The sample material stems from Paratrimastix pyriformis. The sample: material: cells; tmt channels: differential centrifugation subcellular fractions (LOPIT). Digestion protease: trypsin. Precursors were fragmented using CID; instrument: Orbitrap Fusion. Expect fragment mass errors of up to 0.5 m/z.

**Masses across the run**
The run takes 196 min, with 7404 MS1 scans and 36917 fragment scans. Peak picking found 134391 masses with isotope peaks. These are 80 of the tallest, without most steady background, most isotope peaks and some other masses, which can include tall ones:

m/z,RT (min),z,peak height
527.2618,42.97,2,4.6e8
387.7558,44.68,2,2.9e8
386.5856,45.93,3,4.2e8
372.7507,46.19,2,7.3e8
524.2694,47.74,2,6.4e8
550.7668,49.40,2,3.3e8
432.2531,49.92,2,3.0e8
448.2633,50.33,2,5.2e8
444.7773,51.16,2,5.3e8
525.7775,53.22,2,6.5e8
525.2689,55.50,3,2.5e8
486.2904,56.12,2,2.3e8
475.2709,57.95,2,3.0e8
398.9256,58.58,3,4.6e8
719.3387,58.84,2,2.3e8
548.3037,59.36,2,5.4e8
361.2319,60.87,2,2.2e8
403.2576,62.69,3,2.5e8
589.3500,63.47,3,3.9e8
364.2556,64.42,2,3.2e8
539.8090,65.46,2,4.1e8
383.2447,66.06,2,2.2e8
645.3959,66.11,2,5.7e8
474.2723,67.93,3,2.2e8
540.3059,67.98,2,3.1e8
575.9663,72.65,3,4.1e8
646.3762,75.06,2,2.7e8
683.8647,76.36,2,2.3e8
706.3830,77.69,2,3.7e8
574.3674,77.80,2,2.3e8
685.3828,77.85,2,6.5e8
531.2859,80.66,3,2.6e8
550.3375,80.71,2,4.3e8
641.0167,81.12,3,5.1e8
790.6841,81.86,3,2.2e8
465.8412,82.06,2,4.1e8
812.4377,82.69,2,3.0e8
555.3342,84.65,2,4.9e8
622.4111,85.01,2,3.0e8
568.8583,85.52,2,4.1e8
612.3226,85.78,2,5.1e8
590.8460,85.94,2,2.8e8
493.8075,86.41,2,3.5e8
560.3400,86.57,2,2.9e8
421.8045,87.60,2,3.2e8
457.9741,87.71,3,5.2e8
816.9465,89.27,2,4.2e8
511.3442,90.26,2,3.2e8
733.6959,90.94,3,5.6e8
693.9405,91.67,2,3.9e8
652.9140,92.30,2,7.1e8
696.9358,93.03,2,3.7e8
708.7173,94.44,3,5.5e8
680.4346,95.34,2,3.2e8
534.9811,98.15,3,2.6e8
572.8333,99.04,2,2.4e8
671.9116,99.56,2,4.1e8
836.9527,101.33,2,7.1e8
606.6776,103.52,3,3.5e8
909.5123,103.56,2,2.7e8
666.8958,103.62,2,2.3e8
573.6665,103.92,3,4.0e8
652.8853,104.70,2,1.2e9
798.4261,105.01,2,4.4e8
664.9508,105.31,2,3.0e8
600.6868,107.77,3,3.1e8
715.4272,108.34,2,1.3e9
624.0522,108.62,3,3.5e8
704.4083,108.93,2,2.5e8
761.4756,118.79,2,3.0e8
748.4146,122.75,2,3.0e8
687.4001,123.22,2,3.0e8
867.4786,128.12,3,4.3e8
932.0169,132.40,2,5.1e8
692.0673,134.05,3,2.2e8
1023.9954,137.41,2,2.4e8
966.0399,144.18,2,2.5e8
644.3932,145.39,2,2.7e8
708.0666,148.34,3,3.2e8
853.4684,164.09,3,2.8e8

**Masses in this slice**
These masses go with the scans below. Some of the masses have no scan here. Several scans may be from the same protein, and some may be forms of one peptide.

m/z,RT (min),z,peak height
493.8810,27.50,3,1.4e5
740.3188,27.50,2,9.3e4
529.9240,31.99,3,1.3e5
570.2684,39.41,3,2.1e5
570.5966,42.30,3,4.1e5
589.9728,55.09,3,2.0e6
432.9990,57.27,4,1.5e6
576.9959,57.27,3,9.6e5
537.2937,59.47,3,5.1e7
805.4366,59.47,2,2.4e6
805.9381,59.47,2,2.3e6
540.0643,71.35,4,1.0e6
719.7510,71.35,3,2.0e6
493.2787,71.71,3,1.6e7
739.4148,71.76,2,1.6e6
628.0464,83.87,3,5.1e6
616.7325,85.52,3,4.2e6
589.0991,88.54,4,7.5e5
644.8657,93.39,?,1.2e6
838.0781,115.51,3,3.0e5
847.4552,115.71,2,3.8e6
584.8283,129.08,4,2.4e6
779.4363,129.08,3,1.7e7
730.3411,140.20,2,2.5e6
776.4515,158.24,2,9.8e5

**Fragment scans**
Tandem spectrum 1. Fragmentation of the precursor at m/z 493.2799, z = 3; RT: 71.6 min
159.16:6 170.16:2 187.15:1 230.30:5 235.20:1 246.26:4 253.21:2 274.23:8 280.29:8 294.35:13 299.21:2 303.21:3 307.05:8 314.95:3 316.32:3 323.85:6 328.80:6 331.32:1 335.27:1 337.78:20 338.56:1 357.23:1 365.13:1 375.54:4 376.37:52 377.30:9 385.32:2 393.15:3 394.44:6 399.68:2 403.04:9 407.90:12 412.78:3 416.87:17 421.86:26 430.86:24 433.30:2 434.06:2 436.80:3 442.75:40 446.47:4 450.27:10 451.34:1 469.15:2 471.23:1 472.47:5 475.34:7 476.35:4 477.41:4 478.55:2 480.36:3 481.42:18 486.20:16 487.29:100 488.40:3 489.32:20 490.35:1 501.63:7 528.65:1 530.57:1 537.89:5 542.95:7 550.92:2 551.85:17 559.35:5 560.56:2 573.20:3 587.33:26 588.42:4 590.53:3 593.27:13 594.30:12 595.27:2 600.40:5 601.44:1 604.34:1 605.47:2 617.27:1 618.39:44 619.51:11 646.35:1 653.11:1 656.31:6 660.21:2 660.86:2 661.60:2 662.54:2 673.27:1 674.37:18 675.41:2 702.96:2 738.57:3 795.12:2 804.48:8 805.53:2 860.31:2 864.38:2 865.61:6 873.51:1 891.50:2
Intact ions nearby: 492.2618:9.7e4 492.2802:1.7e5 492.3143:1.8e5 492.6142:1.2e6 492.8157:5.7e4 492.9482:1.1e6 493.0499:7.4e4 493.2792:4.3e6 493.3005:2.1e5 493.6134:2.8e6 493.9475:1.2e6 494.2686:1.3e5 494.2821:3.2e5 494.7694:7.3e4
Assignments: y1 +K(+229.16) = 376.37 | y2 +I = 489.32 | y3 +E = 618.39 | y4 +W = 804.48 | y4^2 = 403.04 | y5 +S = 891.50 | y5^2 = 446.47 | b1 +(+229.16)-Y = 393.15 | b2 +G = 450.27 | b3 +H = 587.33 | b3^2 = 294.35 | b4 +S = 674.37 | b4^2 = 337.78 | b5^2 +W = 430.86 | b7^2 +EI = 551.85 | y3-H2O = 600.40 | b4-H2O = 656.31 | b5-H2O^2 = 421.86 | b6-H2O^2 = 486.20 | a3 = 559.35 | precursor-H2O^3 = 487.29 | immonium W = 159.16 | y1+i = 377.30 | b2+i = 451.34 | y2+i = 490.35 | b3+i = 588.42 | y3-H2O+i = 601.44 | y3+i = 619.51 | b4+i = 675.41 | y4+i = 805.53
Plausible peptides: {"(+229.16)-YGHSWEIK(+229.16)": "almost certain"}
Protein: CRE-TAG-53 protein (PAPYR_2922, A0ABQ8UND7)

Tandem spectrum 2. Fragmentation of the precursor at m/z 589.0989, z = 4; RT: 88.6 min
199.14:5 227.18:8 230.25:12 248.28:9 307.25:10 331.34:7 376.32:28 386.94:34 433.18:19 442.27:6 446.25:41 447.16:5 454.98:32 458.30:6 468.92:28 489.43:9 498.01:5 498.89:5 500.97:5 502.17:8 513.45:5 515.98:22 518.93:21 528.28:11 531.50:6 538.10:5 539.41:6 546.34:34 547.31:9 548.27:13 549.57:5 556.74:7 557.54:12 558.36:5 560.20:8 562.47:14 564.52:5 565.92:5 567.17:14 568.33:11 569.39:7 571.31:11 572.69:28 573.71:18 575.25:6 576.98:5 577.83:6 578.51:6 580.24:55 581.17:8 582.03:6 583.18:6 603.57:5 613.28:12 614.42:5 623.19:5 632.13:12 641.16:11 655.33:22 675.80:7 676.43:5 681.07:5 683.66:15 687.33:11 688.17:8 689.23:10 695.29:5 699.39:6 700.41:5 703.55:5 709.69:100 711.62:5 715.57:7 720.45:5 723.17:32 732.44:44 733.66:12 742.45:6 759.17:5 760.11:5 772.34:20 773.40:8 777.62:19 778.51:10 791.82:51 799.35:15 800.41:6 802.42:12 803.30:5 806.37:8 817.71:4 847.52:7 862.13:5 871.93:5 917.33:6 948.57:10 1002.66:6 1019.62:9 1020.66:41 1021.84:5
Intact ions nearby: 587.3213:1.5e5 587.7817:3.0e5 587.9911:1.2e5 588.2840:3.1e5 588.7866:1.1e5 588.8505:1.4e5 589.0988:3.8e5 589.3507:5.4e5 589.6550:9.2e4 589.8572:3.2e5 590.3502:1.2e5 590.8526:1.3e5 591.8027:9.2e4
Assignments: y1 +K(+229.16) = 376.32 | y2 +G = 433.18 | y3 +L = 546.34 | y5 +PE = 772.34 | y5^2 = 386.94 | y11^2 = 709.69 | y13^2 +GH = 806.37 | b5 = 742.45 | b6 +G = 799.35 | b7^2 +H = 468.92 | b11^2 = 687.33 | b12^2 +A = 723.17 | b13^2 +H = 791.82 | y3-H2O = 528.28 | y3+i = 547.31 | y5+i = 773.40 | b6+i = 800.41
Plausible peptides: {"(+229.16)-LASLQGHPVLQAHPELGK(+229.16)": "almost certain"}
Protein: RING-type domain-containing protein (PAPYR_8103, A0ABQ8UDV8)

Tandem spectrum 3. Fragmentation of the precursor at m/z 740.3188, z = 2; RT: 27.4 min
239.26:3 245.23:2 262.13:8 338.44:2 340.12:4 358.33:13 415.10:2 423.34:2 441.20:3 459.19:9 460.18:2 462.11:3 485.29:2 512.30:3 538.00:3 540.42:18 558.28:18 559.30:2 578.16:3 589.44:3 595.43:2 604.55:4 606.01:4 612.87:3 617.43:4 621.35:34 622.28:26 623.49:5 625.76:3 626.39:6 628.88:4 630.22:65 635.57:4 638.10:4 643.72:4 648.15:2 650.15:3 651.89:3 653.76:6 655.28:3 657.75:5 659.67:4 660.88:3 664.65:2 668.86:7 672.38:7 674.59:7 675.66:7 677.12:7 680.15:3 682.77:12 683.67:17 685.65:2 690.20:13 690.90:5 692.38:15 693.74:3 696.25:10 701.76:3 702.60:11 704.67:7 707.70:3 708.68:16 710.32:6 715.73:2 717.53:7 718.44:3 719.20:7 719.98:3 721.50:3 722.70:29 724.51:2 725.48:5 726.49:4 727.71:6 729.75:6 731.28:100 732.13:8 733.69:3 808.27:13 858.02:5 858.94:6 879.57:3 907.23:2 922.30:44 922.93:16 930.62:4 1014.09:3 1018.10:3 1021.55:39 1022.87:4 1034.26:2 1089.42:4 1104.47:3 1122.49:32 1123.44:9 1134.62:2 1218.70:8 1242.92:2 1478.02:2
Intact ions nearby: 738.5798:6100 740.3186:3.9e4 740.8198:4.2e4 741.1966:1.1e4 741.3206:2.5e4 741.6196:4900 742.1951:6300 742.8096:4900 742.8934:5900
Assignments: y2 +SR = 262.13 | y5 +C(+57.02)AE = 622.28 | y7 +AD = 808.27 | y8 +N = 922.30 | y9 +V = 1021.55 | y10 +T = 1122.49 | y11^2 +H = 630.22 | b3 +YGH = 358.33 | b4 +T = 459.19 | b5 +V = 558.28 | b6 +N = 672.38 | b10 = 1089.42 | y6-H2O = 719.20 | y10-H2O = 1104.47 | y11-H2O^2 = 621.35 | b3-H2O = 340.12 | b4-H2O = 441.20 | b6-NH3 = 655.28 | precursor-H2O^2 = 731.28 | b4+i = 460.18 | b5+i = 559.30 | y10+i = 1123.44
Plausible peptides: {"YGHTVNADC(+57.02)AESR": "almost certain"}
Protein: CRE-TAG-53 protein (PAPYR_2922, A0ABQ8UND7)

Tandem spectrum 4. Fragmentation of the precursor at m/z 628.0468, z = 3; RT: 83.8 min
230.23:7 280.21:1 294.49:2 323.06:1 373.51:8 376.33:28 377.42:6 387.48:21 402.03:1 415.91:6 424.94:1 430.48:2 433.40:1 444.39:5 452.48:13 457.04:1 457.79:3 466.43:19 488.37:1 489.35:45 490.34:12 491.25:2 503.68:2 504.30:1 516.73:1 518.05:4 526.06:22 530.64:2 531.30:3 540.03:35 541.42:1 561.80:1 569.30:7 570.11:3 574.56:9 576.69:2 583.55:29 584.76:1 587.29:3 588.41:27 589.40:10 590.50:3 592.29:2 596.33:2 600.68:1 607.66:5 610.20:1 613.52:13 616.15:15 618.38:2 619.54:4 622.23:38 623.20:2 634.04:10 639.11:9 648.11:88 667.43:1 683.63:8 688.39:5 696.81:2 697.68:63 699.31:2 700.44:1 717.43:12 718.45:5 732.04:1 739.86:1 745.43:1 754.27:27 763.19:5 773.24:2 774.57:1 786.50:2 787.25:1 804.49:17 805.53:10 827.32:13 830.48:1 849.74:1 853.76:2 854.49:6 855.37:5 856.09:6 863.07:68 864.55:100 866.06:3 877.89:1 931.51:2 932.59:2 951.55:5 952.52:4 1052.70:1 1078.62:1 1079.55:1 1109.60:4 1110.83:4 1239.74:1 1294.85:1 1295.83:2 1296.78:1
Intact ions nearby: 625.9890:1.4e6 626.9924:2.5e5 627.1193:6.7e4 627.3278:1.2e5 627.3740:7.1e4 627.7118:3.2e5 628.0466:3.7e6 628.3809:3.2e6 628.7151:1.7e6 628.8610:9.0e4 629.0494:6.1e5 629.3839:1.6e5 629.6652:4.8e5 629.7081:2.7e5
Assignments: y1 +K(+229.16) = 376.33 | y2 +L = 489.35 | y3 +V = 588.41 | y4 +E = 717.43 | y5 +S = 804.49 | y6 +F = 951.55 | y8 +GT = 1109.60 | y10 +GE = 1295.83 | b1 +(+229.16)-K(+229.16) = 587.29 | b3^2 +GE = 387.48 | b4^2 +G = 415.91 | b5^2 +T = 466.43 | b6^2 +F = 540.03 | b7^2 +S = 583.55 | b9^2 +EV = 697.68 | b10^2 +L = 754.27 | b7-H2O^2 = 574.56 | b9-H2O^2 = 688.39 | b8^2 or y10^2 = 648.11 | precursor-H2O^3 = 622.23 | y1+i = 377.42 | y2+i = 490.34 | y3+i = 589.40 | y4+i = 718.45 | y5+i = 805.53 | y6+i = 952.52 | y10+i = 1296.78
Plausible peptides: {"(+229.16)-K(+229.16)GEGTFSEVLK(+229.16)": "almost certain"}
Protein: MAPK/MAK/MRK overlapping kinase (PAPYR_1548, A0ABQ8UVT8)

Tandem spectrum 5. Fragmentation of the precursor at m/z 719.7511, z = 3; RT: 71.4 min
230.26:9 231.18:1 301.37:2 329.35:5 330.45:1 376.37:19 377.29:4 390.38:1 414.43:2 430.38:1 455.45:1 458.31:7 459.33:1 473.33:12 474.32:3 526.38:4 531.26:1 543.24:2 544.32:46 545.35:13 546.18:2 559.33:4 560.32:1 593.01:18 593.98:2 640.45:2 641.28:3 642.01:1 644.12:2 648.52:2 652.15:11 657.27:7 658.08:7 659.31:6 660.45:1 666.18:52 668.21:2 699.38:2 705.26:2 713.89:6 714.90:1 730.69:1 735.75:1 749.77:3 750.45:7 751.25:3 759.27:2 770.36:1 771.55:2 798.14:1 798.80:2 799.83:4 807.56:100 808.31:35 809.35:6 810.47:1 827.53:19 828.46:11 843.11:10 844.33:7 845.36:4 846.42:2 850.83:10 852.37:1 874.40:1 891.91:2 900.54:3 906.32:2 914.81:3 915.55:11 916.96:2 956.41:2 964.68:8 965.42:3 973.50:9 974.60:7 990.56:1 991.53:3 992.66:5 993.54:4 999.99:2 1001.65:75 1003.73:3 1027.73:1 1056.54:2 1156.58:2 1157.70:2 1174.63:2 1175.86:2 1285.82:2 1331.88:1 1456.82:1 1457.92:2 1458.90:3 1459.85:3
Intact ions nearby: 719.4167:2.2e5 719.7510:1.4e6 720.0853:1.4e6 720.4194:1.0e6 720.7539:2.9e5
Assignments: y1 +K(+229.16) = 376.37 | y2 +P = 473.33 | y3 +A = 544.32 | y6 +PAD = 827.53 | y7^2 +K(+229.16) = 593.01 | y12^2 = 850.83 | b1 +(+229.16)-V = 329.35 | b2 +E = 458.31 | b3 +T = 559.33 | b7 = 973.50 | b8^2 +K(+229.16) = 666.18 | b11^2 +PAD = 807.56 | b12^2 +A = 843.11 | y3-H2O = 526.38 | y8-H2O^2 = 648.52 | y1+i = 377.29 | b2+i = 459.33 | y2+i = 474.32 | y3+i = 545.35 | b3+i = 560.32 | y6+i = 828.46 | b7+i = 974.60
Plausible peptides: {"(+229.16)-VETVGEEK(+229.16)PADAPK(+229.16)": "almost certain"}
Protein: RING-type domain-containing protein (PAPYR_8103, A0ABQ8UDV8)

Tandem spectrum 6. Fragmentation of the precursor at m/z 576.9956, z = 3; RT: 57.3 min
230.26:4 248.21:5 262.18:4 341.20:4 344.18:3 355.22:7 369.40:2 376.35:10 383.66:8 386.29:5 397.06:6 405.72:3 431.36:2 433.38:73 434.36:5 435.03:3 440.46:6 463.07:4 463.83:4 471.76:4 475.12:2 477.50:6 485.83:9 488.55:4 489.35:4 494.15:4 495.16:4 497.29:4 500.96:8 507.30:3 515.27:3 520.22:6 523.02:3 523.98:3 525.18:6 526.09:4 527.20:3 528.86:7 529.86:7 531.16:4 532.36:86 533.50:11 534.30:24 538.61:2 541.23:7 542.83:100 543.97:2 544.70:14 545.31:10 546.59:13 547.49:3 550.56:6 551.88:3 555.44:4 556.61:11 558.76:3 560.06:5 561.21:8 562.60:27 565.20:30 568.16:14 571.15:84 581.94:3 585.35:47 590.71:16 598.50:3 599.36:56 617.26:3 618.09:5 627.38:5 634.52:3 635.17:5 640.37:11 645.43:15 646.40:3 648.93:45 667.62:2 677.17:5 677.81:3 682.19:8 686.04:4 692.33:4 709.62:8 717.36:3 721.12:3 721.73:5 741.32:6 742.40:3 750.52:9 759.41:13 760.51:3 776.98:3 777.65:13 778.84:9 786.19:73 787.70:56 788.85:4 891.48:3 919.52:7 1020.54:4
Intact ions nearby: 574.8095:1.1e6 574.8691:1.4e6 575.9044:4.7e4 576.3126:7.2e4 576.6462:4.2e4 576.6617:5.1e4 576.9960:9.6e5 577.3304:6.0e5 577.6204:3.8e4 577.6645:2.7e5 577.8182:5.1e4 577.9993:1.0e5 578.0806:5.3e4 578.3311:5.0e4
Assignments: y1 +K(+229.16) = 376.35 | y2 +G = 433.38 | y3 +V = 532.36 | y4 +I = 645.43 | y5 +N = 759.41 | y6 +C(+57.02) = 919.52 | y7 +T = 1020.54 | b1 +(+229.16)-R = 386.29 | b3 +WH = 709.62 | b5^2 +TC(+57.02) = 485.83 | b6^2 +N = 542.83 | b7^2 +I = 599.36 | b8^2 +V = 648.93 | b7-H2O^2 or b7-NH3^2 = 590.71 | precursor-H2O^3 = 571.15 | y2+i = 434.36 | y3+i = 533.50 | y4+i = 646.40 | y5+i = 760.51
Plausible peptides: {"(+229.16)-RWHTC(+57.02)NIVGK(+229.16)": "almost certain"}
Protein: CRE-TAG-53 protein (PAPYR_2922, A0ABQ8UND7)

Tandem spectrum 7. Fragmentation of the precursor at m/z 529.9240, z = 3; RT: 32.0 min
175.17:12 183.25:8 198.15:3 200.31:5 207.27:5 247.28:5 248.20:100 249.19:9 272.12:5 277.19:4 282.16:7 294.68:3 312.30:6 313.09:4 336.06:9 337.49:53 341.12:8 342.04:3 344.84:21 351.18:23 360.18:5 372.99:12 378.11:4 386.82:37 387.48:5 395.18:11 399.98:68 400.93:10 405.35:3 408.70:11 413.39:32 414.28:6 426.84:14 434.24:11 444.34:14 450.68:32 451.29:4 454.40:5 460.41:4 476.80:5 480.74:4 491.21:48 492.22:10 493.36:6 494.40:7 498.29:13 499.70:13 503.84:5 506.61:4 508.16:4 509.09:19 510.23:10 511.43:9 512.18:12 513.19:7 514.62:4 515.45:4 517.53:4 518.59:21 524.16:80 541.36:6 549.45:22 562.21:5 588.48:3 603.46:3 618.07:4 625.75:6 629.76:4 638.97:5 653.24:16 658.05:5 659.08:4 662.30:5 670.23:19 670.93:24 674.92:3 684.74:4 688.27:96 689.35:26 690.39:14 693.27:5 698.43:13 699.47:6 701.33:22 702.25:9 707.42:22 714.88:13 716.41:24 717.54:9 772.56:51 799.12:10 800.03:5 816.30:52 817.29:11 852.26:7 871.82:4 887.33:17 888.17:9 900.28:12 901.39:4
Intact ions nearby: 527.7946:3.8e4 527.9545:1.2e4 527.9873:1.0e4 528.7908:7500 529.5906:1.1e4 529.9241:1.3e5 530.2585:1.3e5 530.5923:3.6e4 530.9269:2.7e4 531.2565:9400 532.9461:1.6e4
Assignments: y1 +R = 175.17 | y3 +TH = 413.39 | y5 +C(+57.02)D = 688.27 | y5^2 = 344.84 | y6 +Q = 816.30 | y6^2 = 408.70 | y7 +A = 887.33 | y7^2 = 444.34 | y9^2 +PL = 549.45 | b2 +(+229.16)-C(+57.02)T = 491.21 | b4 +PL = 701.33 | b5^2 +A = 386.82 | b6^2 +Q = 450.68 | b10^2 = 707.42 | y3-H2O = 395.18 | y5-H2O = 670.23 | b10-H2O^2 = 698.43 | precursor-H2O^3 = 524.16 | y3+i = 414.28 | b2+i = 492.22 | y5+i = 689.35 | b4+i = 702.25 | y6+i = 817.29 | y7+i = 888.17
Plausible peptides: {"(+229.16)-C(+57.02)TPLAQC(+57.02)DTHR": "almost certain"}
Protein: CRE-TAG-53 protein (PAPYR_2922, A0ABQ8UND7)

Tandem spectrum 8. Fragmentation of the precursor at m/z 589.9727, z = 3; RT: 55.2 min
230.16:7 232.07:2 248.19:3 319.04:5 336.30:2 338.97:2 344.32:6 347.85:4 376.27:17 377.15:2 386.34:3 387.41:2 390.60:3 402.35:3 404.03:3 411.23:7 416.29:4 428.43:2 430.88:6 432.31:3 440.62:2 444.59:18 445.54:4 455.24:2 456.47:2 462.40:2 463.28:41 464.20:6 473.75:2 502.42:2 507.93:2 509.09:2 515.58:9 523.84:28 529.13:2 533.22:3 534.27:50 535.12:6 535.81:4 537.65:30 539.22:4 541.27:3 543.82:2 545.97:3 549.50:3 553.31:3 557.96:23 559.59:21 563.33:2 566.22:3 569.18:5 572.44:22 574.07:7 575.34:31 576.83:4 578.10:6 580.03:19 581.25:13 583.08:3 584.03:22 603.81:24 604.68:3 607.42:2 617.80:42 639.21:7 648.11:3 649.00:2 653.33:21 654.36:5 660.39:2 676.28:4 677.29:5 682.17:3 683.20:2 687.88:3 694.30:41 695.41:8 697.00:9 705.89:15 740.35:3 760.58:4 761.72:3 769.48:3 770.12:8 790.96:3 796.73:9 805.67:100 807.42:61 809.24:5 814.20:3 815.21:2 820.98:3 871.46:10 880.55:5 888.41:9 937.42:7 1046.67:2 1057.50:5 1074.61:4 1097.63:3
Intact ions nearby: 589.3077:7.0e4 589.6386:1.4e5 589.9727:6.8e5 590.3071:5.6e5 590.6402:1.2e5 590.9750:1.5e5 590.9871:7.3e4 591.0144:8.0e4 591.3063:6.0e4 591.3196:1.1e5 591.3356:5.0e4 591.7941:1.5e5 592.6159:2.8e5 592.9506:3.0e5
Assignments: y1 +K(+229.16) = 376.27 | y2 +S = 463.28 | y3 +A = 534.27 | y4 +C(+57.02) = 694.30 | y6 +GW = 937.42 | b6 = 888.41 | b6^2 = 444.59 | b7^2 +W = 537.65 | b8^2 +C(+57.02) = 617.80 | b10^2 +AS = 697.00 | y4-H2O = 676.28 | b2-H2O = 455.24 | b3-NH3 = 553.31 | b9^2 or b4-H2O = 653.33 | precursor-H2O^3 = 584.03 | y1+i = 377.15 | y2+i = 464.20 | y3+i = 535.12 | y4+i = 695.41
Plausible peptides: {"(+229.16)-RSPTC(+57.02)GWC(+57.02)ASK(+229.16)": "almost certain"}
Protein: CRE-TAG-53 protein (PAPYR_2922, A0ABQ8UND7)

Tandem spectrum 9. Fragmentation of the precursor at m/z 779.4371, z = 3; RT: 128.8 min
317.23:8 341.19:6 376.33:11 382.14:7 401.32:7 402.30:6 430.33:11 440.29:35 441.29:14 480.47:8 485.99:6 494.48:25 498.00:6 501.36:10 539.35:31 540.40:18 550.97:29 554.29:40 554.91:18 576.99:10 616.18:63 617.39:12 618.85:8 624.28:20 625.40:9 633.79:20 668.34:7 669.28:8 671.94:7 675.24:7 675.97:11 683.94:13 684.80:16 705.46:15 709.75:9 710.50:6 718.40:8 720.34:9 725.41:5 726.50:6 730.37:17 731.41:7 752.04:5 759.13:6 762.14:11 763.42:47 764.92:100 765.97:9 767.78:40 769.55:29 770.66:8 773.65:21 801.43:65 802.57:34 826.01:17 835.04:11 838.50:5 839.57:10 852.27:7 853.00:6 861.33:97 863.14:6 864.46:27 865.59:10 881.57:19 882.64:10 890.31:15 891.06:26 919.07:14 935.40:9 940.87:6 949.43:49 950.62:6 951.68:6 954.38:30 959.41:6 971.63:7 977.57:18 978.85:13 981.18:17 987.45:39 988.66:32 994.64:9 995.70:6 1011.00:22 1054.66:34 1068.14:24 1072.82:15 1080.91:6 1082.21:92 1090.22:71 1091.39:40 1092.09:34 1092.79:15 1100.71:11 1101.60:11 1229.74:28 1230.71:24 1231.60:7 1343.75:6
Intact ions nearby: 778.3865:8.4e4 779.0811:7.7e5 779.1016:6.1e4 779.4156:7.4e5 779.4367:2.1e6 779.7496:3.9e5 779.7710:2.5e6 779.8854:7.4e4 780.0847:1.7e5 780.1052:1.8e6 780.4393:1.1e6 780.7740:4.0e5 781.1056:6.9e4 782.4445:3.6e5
Assignments: y4 = 440.29 | y8 = 881.57 | y9 +L = 994.64 | y9^2 = 498.00 | y10^2 +I = 554.29 | y11^2 +E = 618.85 | y15^2 = 861.33 | y17^2 +AD = 954.38 | y18^2 +I = 1011.00 | b1 +(+229.16)-S = 317.23 | b2 +I = 430.33 | b3 +A = 501.36 | b4 +D = 616.18 | b5 +N = 730.37 | b6 +A = 801.43 | b7 +W = 987.45 | b8 +I = 1100.71 | b9 +E = 1229.74 | b10^2 +I = 671.94 | b15^2 = 949.43 | y8-NH3 = 864.46 | precursor-H2O^3 = 773.65 | y4+i = 441.29 | b5+i = 731.41 | b6+i = 802.57 | y8-NH3+i = 865.59 | y8+i = 882.64 | y9+i = 995.70 | b9+i = 1230.71
Plausible peptides: {"(+229.16)-SIADNAWIEILTPSRPPAR": "almost certain"}
Protein: CRE-TAG-53 protein (PAPYR_2922, A0ABQ8UND7)

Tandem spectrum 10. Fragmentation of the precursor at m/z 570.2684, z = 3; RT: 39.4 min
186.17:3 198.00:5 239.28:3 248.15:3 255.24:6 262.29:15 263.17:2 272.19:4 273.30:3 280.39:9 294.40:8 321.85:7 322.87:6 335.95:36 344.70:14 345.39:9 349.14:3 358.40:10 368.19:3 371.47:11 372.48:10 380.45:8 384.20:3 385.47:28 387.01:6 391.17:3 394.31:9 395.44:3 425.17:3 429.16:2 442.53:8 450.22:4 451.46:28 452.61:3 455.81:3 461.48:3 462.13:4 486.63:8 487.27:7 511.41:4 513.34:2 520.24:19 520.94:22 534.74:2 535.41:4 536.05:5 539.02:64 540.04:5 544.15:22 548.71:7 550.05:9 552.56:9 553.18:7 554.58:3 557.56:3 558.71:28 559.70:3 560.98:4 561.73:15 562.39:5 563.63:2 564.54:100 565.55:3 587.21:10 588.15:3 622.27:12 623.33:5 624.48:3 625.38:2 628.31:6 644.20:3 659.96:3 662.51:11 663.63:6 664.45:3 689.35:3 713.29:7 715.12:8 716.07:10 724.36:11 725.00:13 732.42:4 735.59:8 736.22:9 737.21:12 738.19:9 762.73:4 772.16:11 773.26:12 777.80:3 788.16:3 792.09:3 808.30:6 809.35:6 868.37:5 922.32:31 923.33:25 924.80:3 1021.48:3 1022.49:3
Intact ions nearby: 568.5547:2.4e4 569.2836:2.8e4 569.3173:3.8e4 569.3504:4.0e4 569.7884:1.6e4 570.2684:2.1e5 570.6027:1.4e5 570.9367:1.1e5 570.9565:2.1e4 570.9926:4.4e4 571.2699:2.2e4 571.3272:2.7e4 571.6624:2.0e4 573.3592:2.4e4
Relative to scan 3, the neutral mass is about 229.16 Da heavier. Recurring here: that scan's y5, y7, y8 and y9. Shifted by that mass: that scan's b3 to 587.21.
Assignments: y3 +ESR = 391.17 | y5 +C(+57.02)A = 622.27 | y6 +D = 737.21 | y7 +A = 808.30 | y8 +N = 922.32 | y9 +V = 1021.48 | y10^2 +T = 561.73 | b2 +(+229.16)-YG = 450.22 | b3 +H = 587.21 | b3^2 = 294.40 | b4^2 +T = 344.70 | b5^2 +V = 394.31 | b6^2 +N = 451.46 | b8^2 +AD = 544.15 | b11^2 +C(+57.02)AE = 724.36 | precursor-H2O^3 = 564.54 | b3+i = 588.15 | y5+i = 623.33
Plausible peptides: {"(+229.16)-YGHTVNADC(+57.02)AESR": "almost certain"}
Protein: CRE-TAG-53 protein (PAPYR_2922, A0ABQ8UND7)

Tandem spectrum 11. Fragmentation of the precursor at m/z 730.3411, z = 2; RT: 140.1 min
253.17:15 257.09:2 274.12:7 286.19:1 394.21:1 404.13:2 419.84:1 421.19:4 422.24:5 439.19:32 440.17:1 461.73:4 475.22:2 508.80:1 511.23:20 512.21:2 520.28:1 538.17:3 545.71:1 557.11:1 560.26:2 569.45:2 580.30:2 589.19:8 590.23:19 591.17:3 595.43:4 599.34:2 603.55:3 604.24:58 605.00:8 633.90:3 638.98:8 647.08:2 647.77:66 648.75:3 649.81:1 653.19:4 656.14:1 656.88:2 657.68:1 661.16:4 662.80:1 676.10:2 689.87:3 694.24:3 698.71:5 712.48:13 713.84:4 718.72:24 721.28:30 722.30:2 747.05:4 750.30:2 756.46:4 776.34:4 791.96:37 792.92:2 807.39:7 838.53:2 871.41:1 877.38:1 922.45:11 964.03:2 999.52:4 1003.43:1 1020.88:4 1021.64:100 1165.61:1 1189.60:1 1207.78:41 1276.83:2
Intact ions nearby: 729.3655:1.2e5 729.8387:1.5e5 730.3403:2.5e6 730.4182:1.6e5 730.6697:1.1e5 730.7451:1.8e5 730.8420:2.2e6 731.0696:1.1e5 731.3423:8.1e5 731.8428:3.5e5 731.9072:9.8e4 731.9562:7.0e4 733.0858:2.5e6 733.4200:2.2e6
Assignments: y2 +SF = 253.17 | y3 +W = 439.19 | y4 +V = 538.17 | y5 +D = 653.19 | b4 = 589.19 | b6 +SM = 807.39 | b7 +D = 922.45 | b8 +V = 1021.64 | b9 +W = 1207.78 | y3-H2O = 421.19 | precursor-H2O^2 = 721.28 | y3+i = 440.17
Plausible peptides: {"(+229.16)-TGSNSMDVWSF": "almost certain"}
Protein: CRE-TAG-53 protein (PAPYR_2922, A0ABQ8UND7)

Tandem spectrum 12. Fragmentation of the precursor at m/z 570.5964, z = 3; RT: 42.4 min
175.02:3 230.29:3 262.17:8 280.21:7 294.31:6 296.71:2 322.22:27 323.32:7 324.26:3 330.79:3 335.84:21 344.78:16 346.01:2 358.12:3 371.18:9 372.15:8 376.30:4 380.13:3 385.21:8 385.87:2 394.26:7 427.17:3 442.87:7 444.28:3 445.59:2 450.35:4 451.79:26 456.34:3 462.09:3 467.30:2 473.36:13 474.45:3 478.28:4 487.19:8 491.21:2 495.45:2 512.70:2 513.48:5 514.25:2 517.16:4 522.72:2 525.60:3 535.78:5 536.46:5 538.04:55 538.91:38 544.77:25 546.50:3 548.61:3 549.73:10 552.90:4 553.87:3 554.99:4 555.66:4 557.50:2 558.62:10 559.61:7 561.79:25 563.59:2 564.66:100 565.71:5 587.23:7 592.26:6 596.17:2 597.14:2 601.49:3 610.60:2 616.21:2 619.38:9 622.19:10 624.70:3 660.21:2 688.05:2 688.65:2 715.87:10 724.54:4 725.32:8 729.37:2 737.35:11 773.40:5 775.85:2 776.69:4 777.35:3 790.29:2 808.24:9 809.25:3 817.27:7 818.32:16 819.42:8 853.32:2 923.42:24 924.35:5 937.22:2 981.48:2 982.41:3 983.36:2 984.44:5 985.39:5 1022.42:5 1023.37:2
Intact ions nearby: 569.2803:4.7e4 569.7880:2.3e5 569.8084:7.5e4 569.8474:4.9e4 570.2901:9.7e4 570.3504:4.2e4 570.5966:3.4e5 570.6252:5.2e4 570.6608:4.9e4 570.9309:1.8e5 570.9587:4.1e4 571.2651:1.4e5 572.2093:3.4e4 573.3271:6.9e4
Relative to scan 10, the neutral mass is about 0.98 Da heavier. The peaks in common include that scan's b2, b3, b4^2, b6^2, y5, y6 and y7.
Assignments: y2 +SR = 262.17 | y5 +C(+57.02)AE = 622.19 | y6 +D = 737.35 | y7 +A = 808.24 | y8 +N(+0.98) = 923.42 | y9 +V = 1022.42 | b2 +(+229.16)-YG = 450.35 | b3 +H = 587.23 | b4^2 +T = 344.78 | b6^2 +VN(+0.98) = 451.79 | b7^2 +A = 487.19 | b8^2 +D = 544.77 | b11-H2O^2 = 715.87 | precursor-H2O^3 = 564.66 | y7+i = 809.25 | y8+i = 924.35 | y9+i = 1023.37
Plausible peptides: {"(+229.16)-YGHTVN(+0.98)ADC(+57.02)AESR": "almost certain"}
Protein: CRE-TAG-53 protein (PAPYR_2922, A0ABQ8UND7)

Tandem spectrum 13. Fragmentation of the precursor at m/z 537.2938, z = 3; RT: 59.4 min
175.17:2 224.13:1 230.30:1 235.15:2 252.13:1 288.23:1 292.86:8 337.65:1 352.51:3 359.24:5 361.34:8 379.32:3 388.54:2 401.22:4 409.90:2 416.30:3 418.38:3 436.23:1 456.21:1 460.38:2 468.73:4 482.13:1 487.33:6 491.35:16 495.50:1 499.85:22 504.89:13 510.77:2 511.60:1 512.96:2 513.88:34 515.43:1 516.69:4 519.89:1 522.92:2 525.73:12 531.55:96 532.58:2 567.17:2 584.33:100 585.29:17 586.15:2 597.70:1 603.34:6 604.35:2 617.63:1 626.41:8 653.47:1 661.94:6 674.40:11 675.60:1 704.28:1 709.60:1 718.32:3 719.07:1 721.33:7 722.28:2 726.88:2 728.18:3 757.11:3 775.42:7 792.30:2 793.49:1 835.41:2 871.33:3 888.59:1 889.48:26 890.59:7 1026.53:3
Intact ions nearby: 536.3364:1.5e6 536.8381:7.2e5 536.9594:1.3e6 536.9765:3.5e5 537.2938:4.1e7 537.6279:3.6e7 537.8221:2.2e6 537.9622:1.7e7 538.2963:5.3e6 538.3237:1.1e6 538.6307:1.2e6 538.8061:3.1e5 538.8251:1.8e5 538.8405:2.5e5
Assignments: y1 +R = 175.17 | y3 +QL = 416.30 | y4 +A = 487.33 | y5 +P = 584.33 | y5^2 = 292.86 | y6 +H = 721.33 | y6^2 = 361.34 | y7^2 +N = 418.38 | y8^2 +T = 468.73 | y11^2 +PFA = 626.41 | b1 +(+229.16)-E = 359.24 | b3 +PF = 603.34 | b4 +A = 674.40 | b5 +T = 775.42 | b6 +N = 889.48 | b7 +H = 1026.53 | b7^2 = 513.88 | b10^2 +PAQ = 661.94 | b11^2 +L = 718.32 | precursor-H2O^3 = 531.55 | b3+i = 604.35 | y6+i = 722.28 | b6+i = 890.59
Plausible peptides: {"(+229.16)-EPFATNHPAQLR": "almost certain"}
Protein: CRE-TAG-53 protein (PAPYR_2922, A0ABQ8UND7)

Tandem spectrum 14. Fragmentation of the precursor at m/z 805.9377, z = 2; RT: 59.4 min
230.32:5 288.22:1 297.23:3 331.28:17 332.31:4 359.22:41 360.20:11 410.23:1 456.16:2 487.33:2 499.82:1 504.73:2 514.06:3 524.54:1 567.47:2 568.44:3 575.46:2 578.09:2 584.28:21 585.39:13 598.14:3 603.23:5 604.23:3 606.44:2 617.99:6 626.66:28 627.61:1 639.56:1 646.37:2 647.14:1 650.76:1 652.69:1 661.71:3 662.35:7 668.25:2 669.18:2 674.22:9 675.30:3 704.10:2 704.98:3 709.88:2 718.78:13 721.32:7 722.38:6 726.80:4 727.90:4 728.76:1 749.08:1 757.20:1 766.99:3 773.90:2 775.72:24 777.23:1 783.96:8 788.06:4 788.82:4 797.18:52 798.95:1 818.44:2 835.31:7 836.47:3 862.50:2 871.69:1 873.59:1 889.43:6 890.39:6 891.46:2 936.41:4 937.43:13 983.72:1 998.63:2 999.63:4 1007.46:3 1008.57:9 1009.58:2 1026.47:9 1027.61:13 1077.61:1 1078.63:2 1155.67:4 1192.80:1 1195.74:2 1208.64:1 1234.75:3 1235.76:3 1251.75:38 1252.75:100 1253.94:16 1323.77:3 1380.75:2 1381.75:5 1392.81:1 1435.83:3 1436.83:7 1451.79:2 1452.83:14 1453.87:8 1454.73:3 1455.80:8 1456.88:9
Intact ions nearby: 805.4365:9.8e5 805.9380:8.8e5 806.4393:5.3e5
Assignments: y4 = 487.33 | y5 +P = 584.28 | y6 +H = 721.32 | y7 +N = 835.31 | y8 +T = 936.41 | y9 +A = 1007.46 | y11 +PF = 1251.75 | y11^2 = 626.66 | b1 +(+229.16)-E = 359.22 | b2 +P = 456.16 | b3 +F = 603.23 | b4 +A = 674.22 | b6 +TN = 889.43 | b7 +H = 1026.47 | b11 = 1435.83 | y7-NH3 = 818.44 | b7-H2O = 1008.57 | a1 = 331.28 | b1+i = 360.20 | b4+i = 675.30 | y7+i = 836.47 | b7-H2O+i = 1009.58
Plausible peptides: {"(+229.16)-EPFATNHPAQLR with an M+1 precursor": "more likely than not", "(+229.16)-EPFATN(+0.98)HPAQLR": "less likely"}
Protein: CRE-TAG-53 protein (PAPYR_2922, A0ABQ8UND7)

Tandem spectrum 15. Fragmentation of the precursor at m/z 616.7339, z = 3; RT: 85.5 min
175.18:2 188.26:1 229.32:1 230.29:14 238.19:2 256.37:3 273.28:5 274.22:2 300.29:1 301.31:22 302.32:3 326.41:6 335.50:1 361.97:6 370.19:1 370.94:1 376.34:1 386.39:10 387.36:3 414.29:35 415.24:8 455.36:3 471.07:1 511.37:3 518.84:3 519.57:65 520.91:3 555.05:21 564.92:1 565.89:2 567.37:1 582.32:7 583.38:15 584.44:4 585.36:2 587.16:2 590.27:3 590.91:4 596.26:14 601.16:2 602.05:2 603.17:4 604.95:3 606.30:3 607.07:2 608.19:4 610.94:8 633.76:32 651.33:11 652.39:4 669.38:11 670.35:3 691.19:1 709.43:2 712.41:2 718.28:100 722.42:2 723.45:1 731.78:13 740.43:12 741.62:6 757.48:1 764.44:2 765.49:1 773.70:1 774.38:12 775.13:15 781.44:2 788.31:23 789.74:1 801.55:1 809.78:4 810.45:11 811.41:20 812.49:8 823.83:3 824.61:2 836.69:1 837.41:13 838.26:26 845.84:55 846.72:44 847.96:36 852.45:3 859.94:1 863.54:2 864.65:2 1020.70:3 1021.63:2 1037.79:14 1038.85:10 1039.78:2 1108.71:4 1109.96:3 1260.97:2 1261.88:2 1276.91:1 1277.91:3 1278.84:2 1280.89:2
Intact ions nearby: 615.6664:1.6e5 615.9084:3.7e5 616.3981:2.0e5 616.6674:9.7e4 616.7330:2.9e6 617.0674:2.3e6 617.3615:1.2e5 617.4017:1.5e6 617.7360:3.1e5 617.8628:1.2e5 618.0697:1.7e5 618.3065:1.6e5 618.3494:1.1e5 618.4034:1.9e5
Assignments: none
Plausible peptides: unidentified

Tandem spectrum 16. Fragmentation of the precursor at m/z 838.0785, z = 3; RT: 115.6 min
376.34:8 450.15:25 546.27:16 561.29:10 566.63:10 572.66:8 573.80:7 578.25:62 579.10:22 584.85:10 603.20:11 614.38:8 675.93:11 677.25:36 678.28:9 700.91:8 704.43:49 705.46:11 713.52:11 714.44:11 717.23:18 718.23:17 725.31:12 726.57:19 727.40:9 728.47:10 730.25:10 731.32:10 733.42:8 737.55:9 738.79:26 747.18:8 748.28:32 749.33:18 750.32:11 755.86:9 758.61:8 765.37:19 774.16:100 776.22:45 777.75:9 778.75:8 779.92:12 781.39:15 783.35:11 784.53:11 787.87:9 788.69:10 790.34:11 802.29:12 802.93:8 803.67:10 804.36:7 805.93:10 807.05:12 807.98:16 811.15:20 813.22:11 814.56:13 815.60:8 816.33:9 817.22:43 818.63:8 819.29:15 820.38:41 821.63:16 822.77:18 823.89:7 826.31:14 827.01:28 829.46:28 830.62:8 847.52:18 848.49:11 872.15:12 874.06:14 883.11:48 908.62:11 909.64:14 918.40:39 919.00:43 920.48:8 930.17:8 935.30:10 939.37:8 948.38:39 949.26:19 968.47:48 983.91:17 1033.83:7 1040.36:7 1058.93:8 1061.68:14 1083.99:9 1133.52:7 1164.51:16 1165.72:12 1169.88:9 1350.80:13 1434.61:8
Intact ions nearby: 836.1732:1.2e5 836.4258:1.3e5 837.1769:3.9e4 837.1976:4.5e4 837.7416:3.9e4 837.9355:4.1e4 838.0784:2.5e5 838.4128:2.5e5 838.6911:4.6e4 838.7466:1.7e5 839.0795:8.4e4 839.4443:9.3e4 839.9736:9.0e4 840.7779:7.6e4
Assignments: y3 +QM(+15.99)R = 450.15 | y4 +Q = 578.25 | y5 +V = 677.25 | y6 +A = 748.28 | y7 +A = 819.29 | y8 +E = 948.38 | b4 = 603.20 | b5 +T = 704.43 | b9 = 1164.51 | b11^2 +DA = 675.93 | b12^2 +T = 726.57 | b15^2 +IEA = 883.11 | b16^2 +A = 918.40 | b17^2 +V = 968.47 | y6-NH3 = 731.32 | y7-NH3 = 802.29 | y10-H2O^2 = 572.66 | b13-H2O^2 = 774.16 | b15-H2O^2 = 874.06 | b14^2 or y15-H2O^2 = 847.52 | y4+i = 579.10 | y5+i = 678.28 | b5+i = 705.46 | y6+i = 749.33 | y8+i = 949.26
Plausible peptides: {"(+229.16)-SASQTPESFDATIEAAVQQM(+15.99)R": "highly likely", "(+229.16)-ASSQTPESFDATIEAAVQQM(+15.99)R": "less likely"}

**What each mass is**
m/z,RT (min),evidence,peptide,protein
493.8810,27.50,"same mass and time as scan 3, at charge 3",YGHTVNADC(+57.02)AESR,CRE-TAG-53 protein (A0ABQ8UND7)
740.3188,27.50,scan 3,YGHTVNADC(+57.02)AESR,CRE-TAG-53 protein (A0ABQ8UND7)
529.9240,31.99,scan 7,(+229.16)-C(+57.02)TPLAQC(+57.02)DTHR,CRE-TAG-53 protein (A0ABQ8UND7)
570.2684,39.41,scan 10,(+229.16)-YGHTVNADC(+57.02)AESR,CRE-TAG-53 protein (A0ABQ8UND7)
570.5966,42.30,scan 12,(+229.16)-YGHTVN(+0.98)ADC(+57.02)AESR,CRE-TAG-53 protein (A0ABQ8UND7)
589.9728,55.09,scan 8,(+229.16)-RSPTC(+57.02)GWC(+57.02)ASK(+229.16),CRE-TAG-53 protein (A0ABQ8UND7)
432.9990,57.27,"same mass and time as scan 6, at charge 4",(+229.16)-RWHTC(+57.02)NIVGK(+229.16),CRE-TAG-53 protein (A0ABQ8UND7)
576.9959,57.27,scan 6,(+229.16)-RWHTC(+57.02)NIVGK(+229.16),CRE-TAG-53 protein (A0ABQ8UND7)
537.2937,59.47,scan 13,(+229.16)-EPFATNHPAQLR,CRE-TAG-53 protein (A0ABQ8UND7)
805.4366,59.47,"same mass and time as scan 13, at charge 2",(+229.16)-EPFATNHPAQLR,CRE-TAG-53 protein (A0ABQ8UND7)
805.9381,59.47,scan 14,(+229.16)-EPFATNHPAQLR with an M+1 precursor (uncertain),CRE-TAG-53 protein (A0ABQ8UND7)
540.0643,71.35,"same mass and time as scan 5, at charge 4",(+229.16)-VETVGEEK(+229.16)PADAPK(+229.16),RING-type domain-containing protein (A0ABQ8UDV8)
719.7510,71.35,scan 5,(+229.16)-VETVGEEK(+229.16)PADAPK(+229.16),RING-type domain-containing protein (A0ABQ8UDV8)
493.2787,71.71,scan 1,(+229.16)-YGHSWEIK(+229.16),CRE-TAG-53 protein (A0ABQ8UND7)
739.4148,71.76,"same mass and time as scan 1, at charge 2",(+229.16)-YGHSWEIK(+229.16),CRE-TAG-53 protein (A0ABQ8UND7)
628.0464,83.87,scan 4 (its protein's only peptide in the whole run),(+229.16)-K(+229.16)GEGTFSEVLK(+229.16),MAPK/MAK/MRK overlapping kinase (A0ABQ8UVT8) (rests on one peptide)
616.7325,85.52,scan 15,not assigned,-
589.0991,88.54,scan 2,(+229.16)-LASLQGHPVLQAHPELGK(+229.16),RING-type domain-containing protein (A0ABQ8UDV8)
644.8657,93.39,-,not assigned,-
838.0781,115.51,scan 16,(+229.16)-SASQTPESFDATIEAAVQQM(+15.99)R,-
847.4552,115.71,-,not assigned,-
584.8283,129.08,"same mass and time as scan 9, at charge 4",(+229.16)-SIADNAWIEILTPSRPPAR,CRE-TAG-53 protein (A0ABQ8UND7)
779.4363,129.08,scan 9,(+229.16)-SIADNAWIEILTPSRPPAR,CRE-TAG-53 protein (A0ABQ8UND7)
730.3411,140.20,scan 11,(+229.16)-TGSNSMDVWSF,CRE-TAG-53 protein (A0ABQ8UND7)
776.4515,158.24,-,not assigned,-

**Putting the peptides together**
- Scans 1, 3, 6, 7, 8, 9, 10, 11, 12, 13 and 14: 8 peptides of CRE-TAG-53 protein (PAPYR_2922, A0ABQ8UND7). These scans cover residues 36-43, 94-103, 144-156, 176-194, 224-234, 295-306, 354-364 and 549-559 of its 665 residues.
- Scans 2 and 5: 2 peptides of RING-type domain-containing protein (PAPYR_8103, A0ABQ8UDV8). These scans cover residues 229-242 and 561-578 of its 580 residues.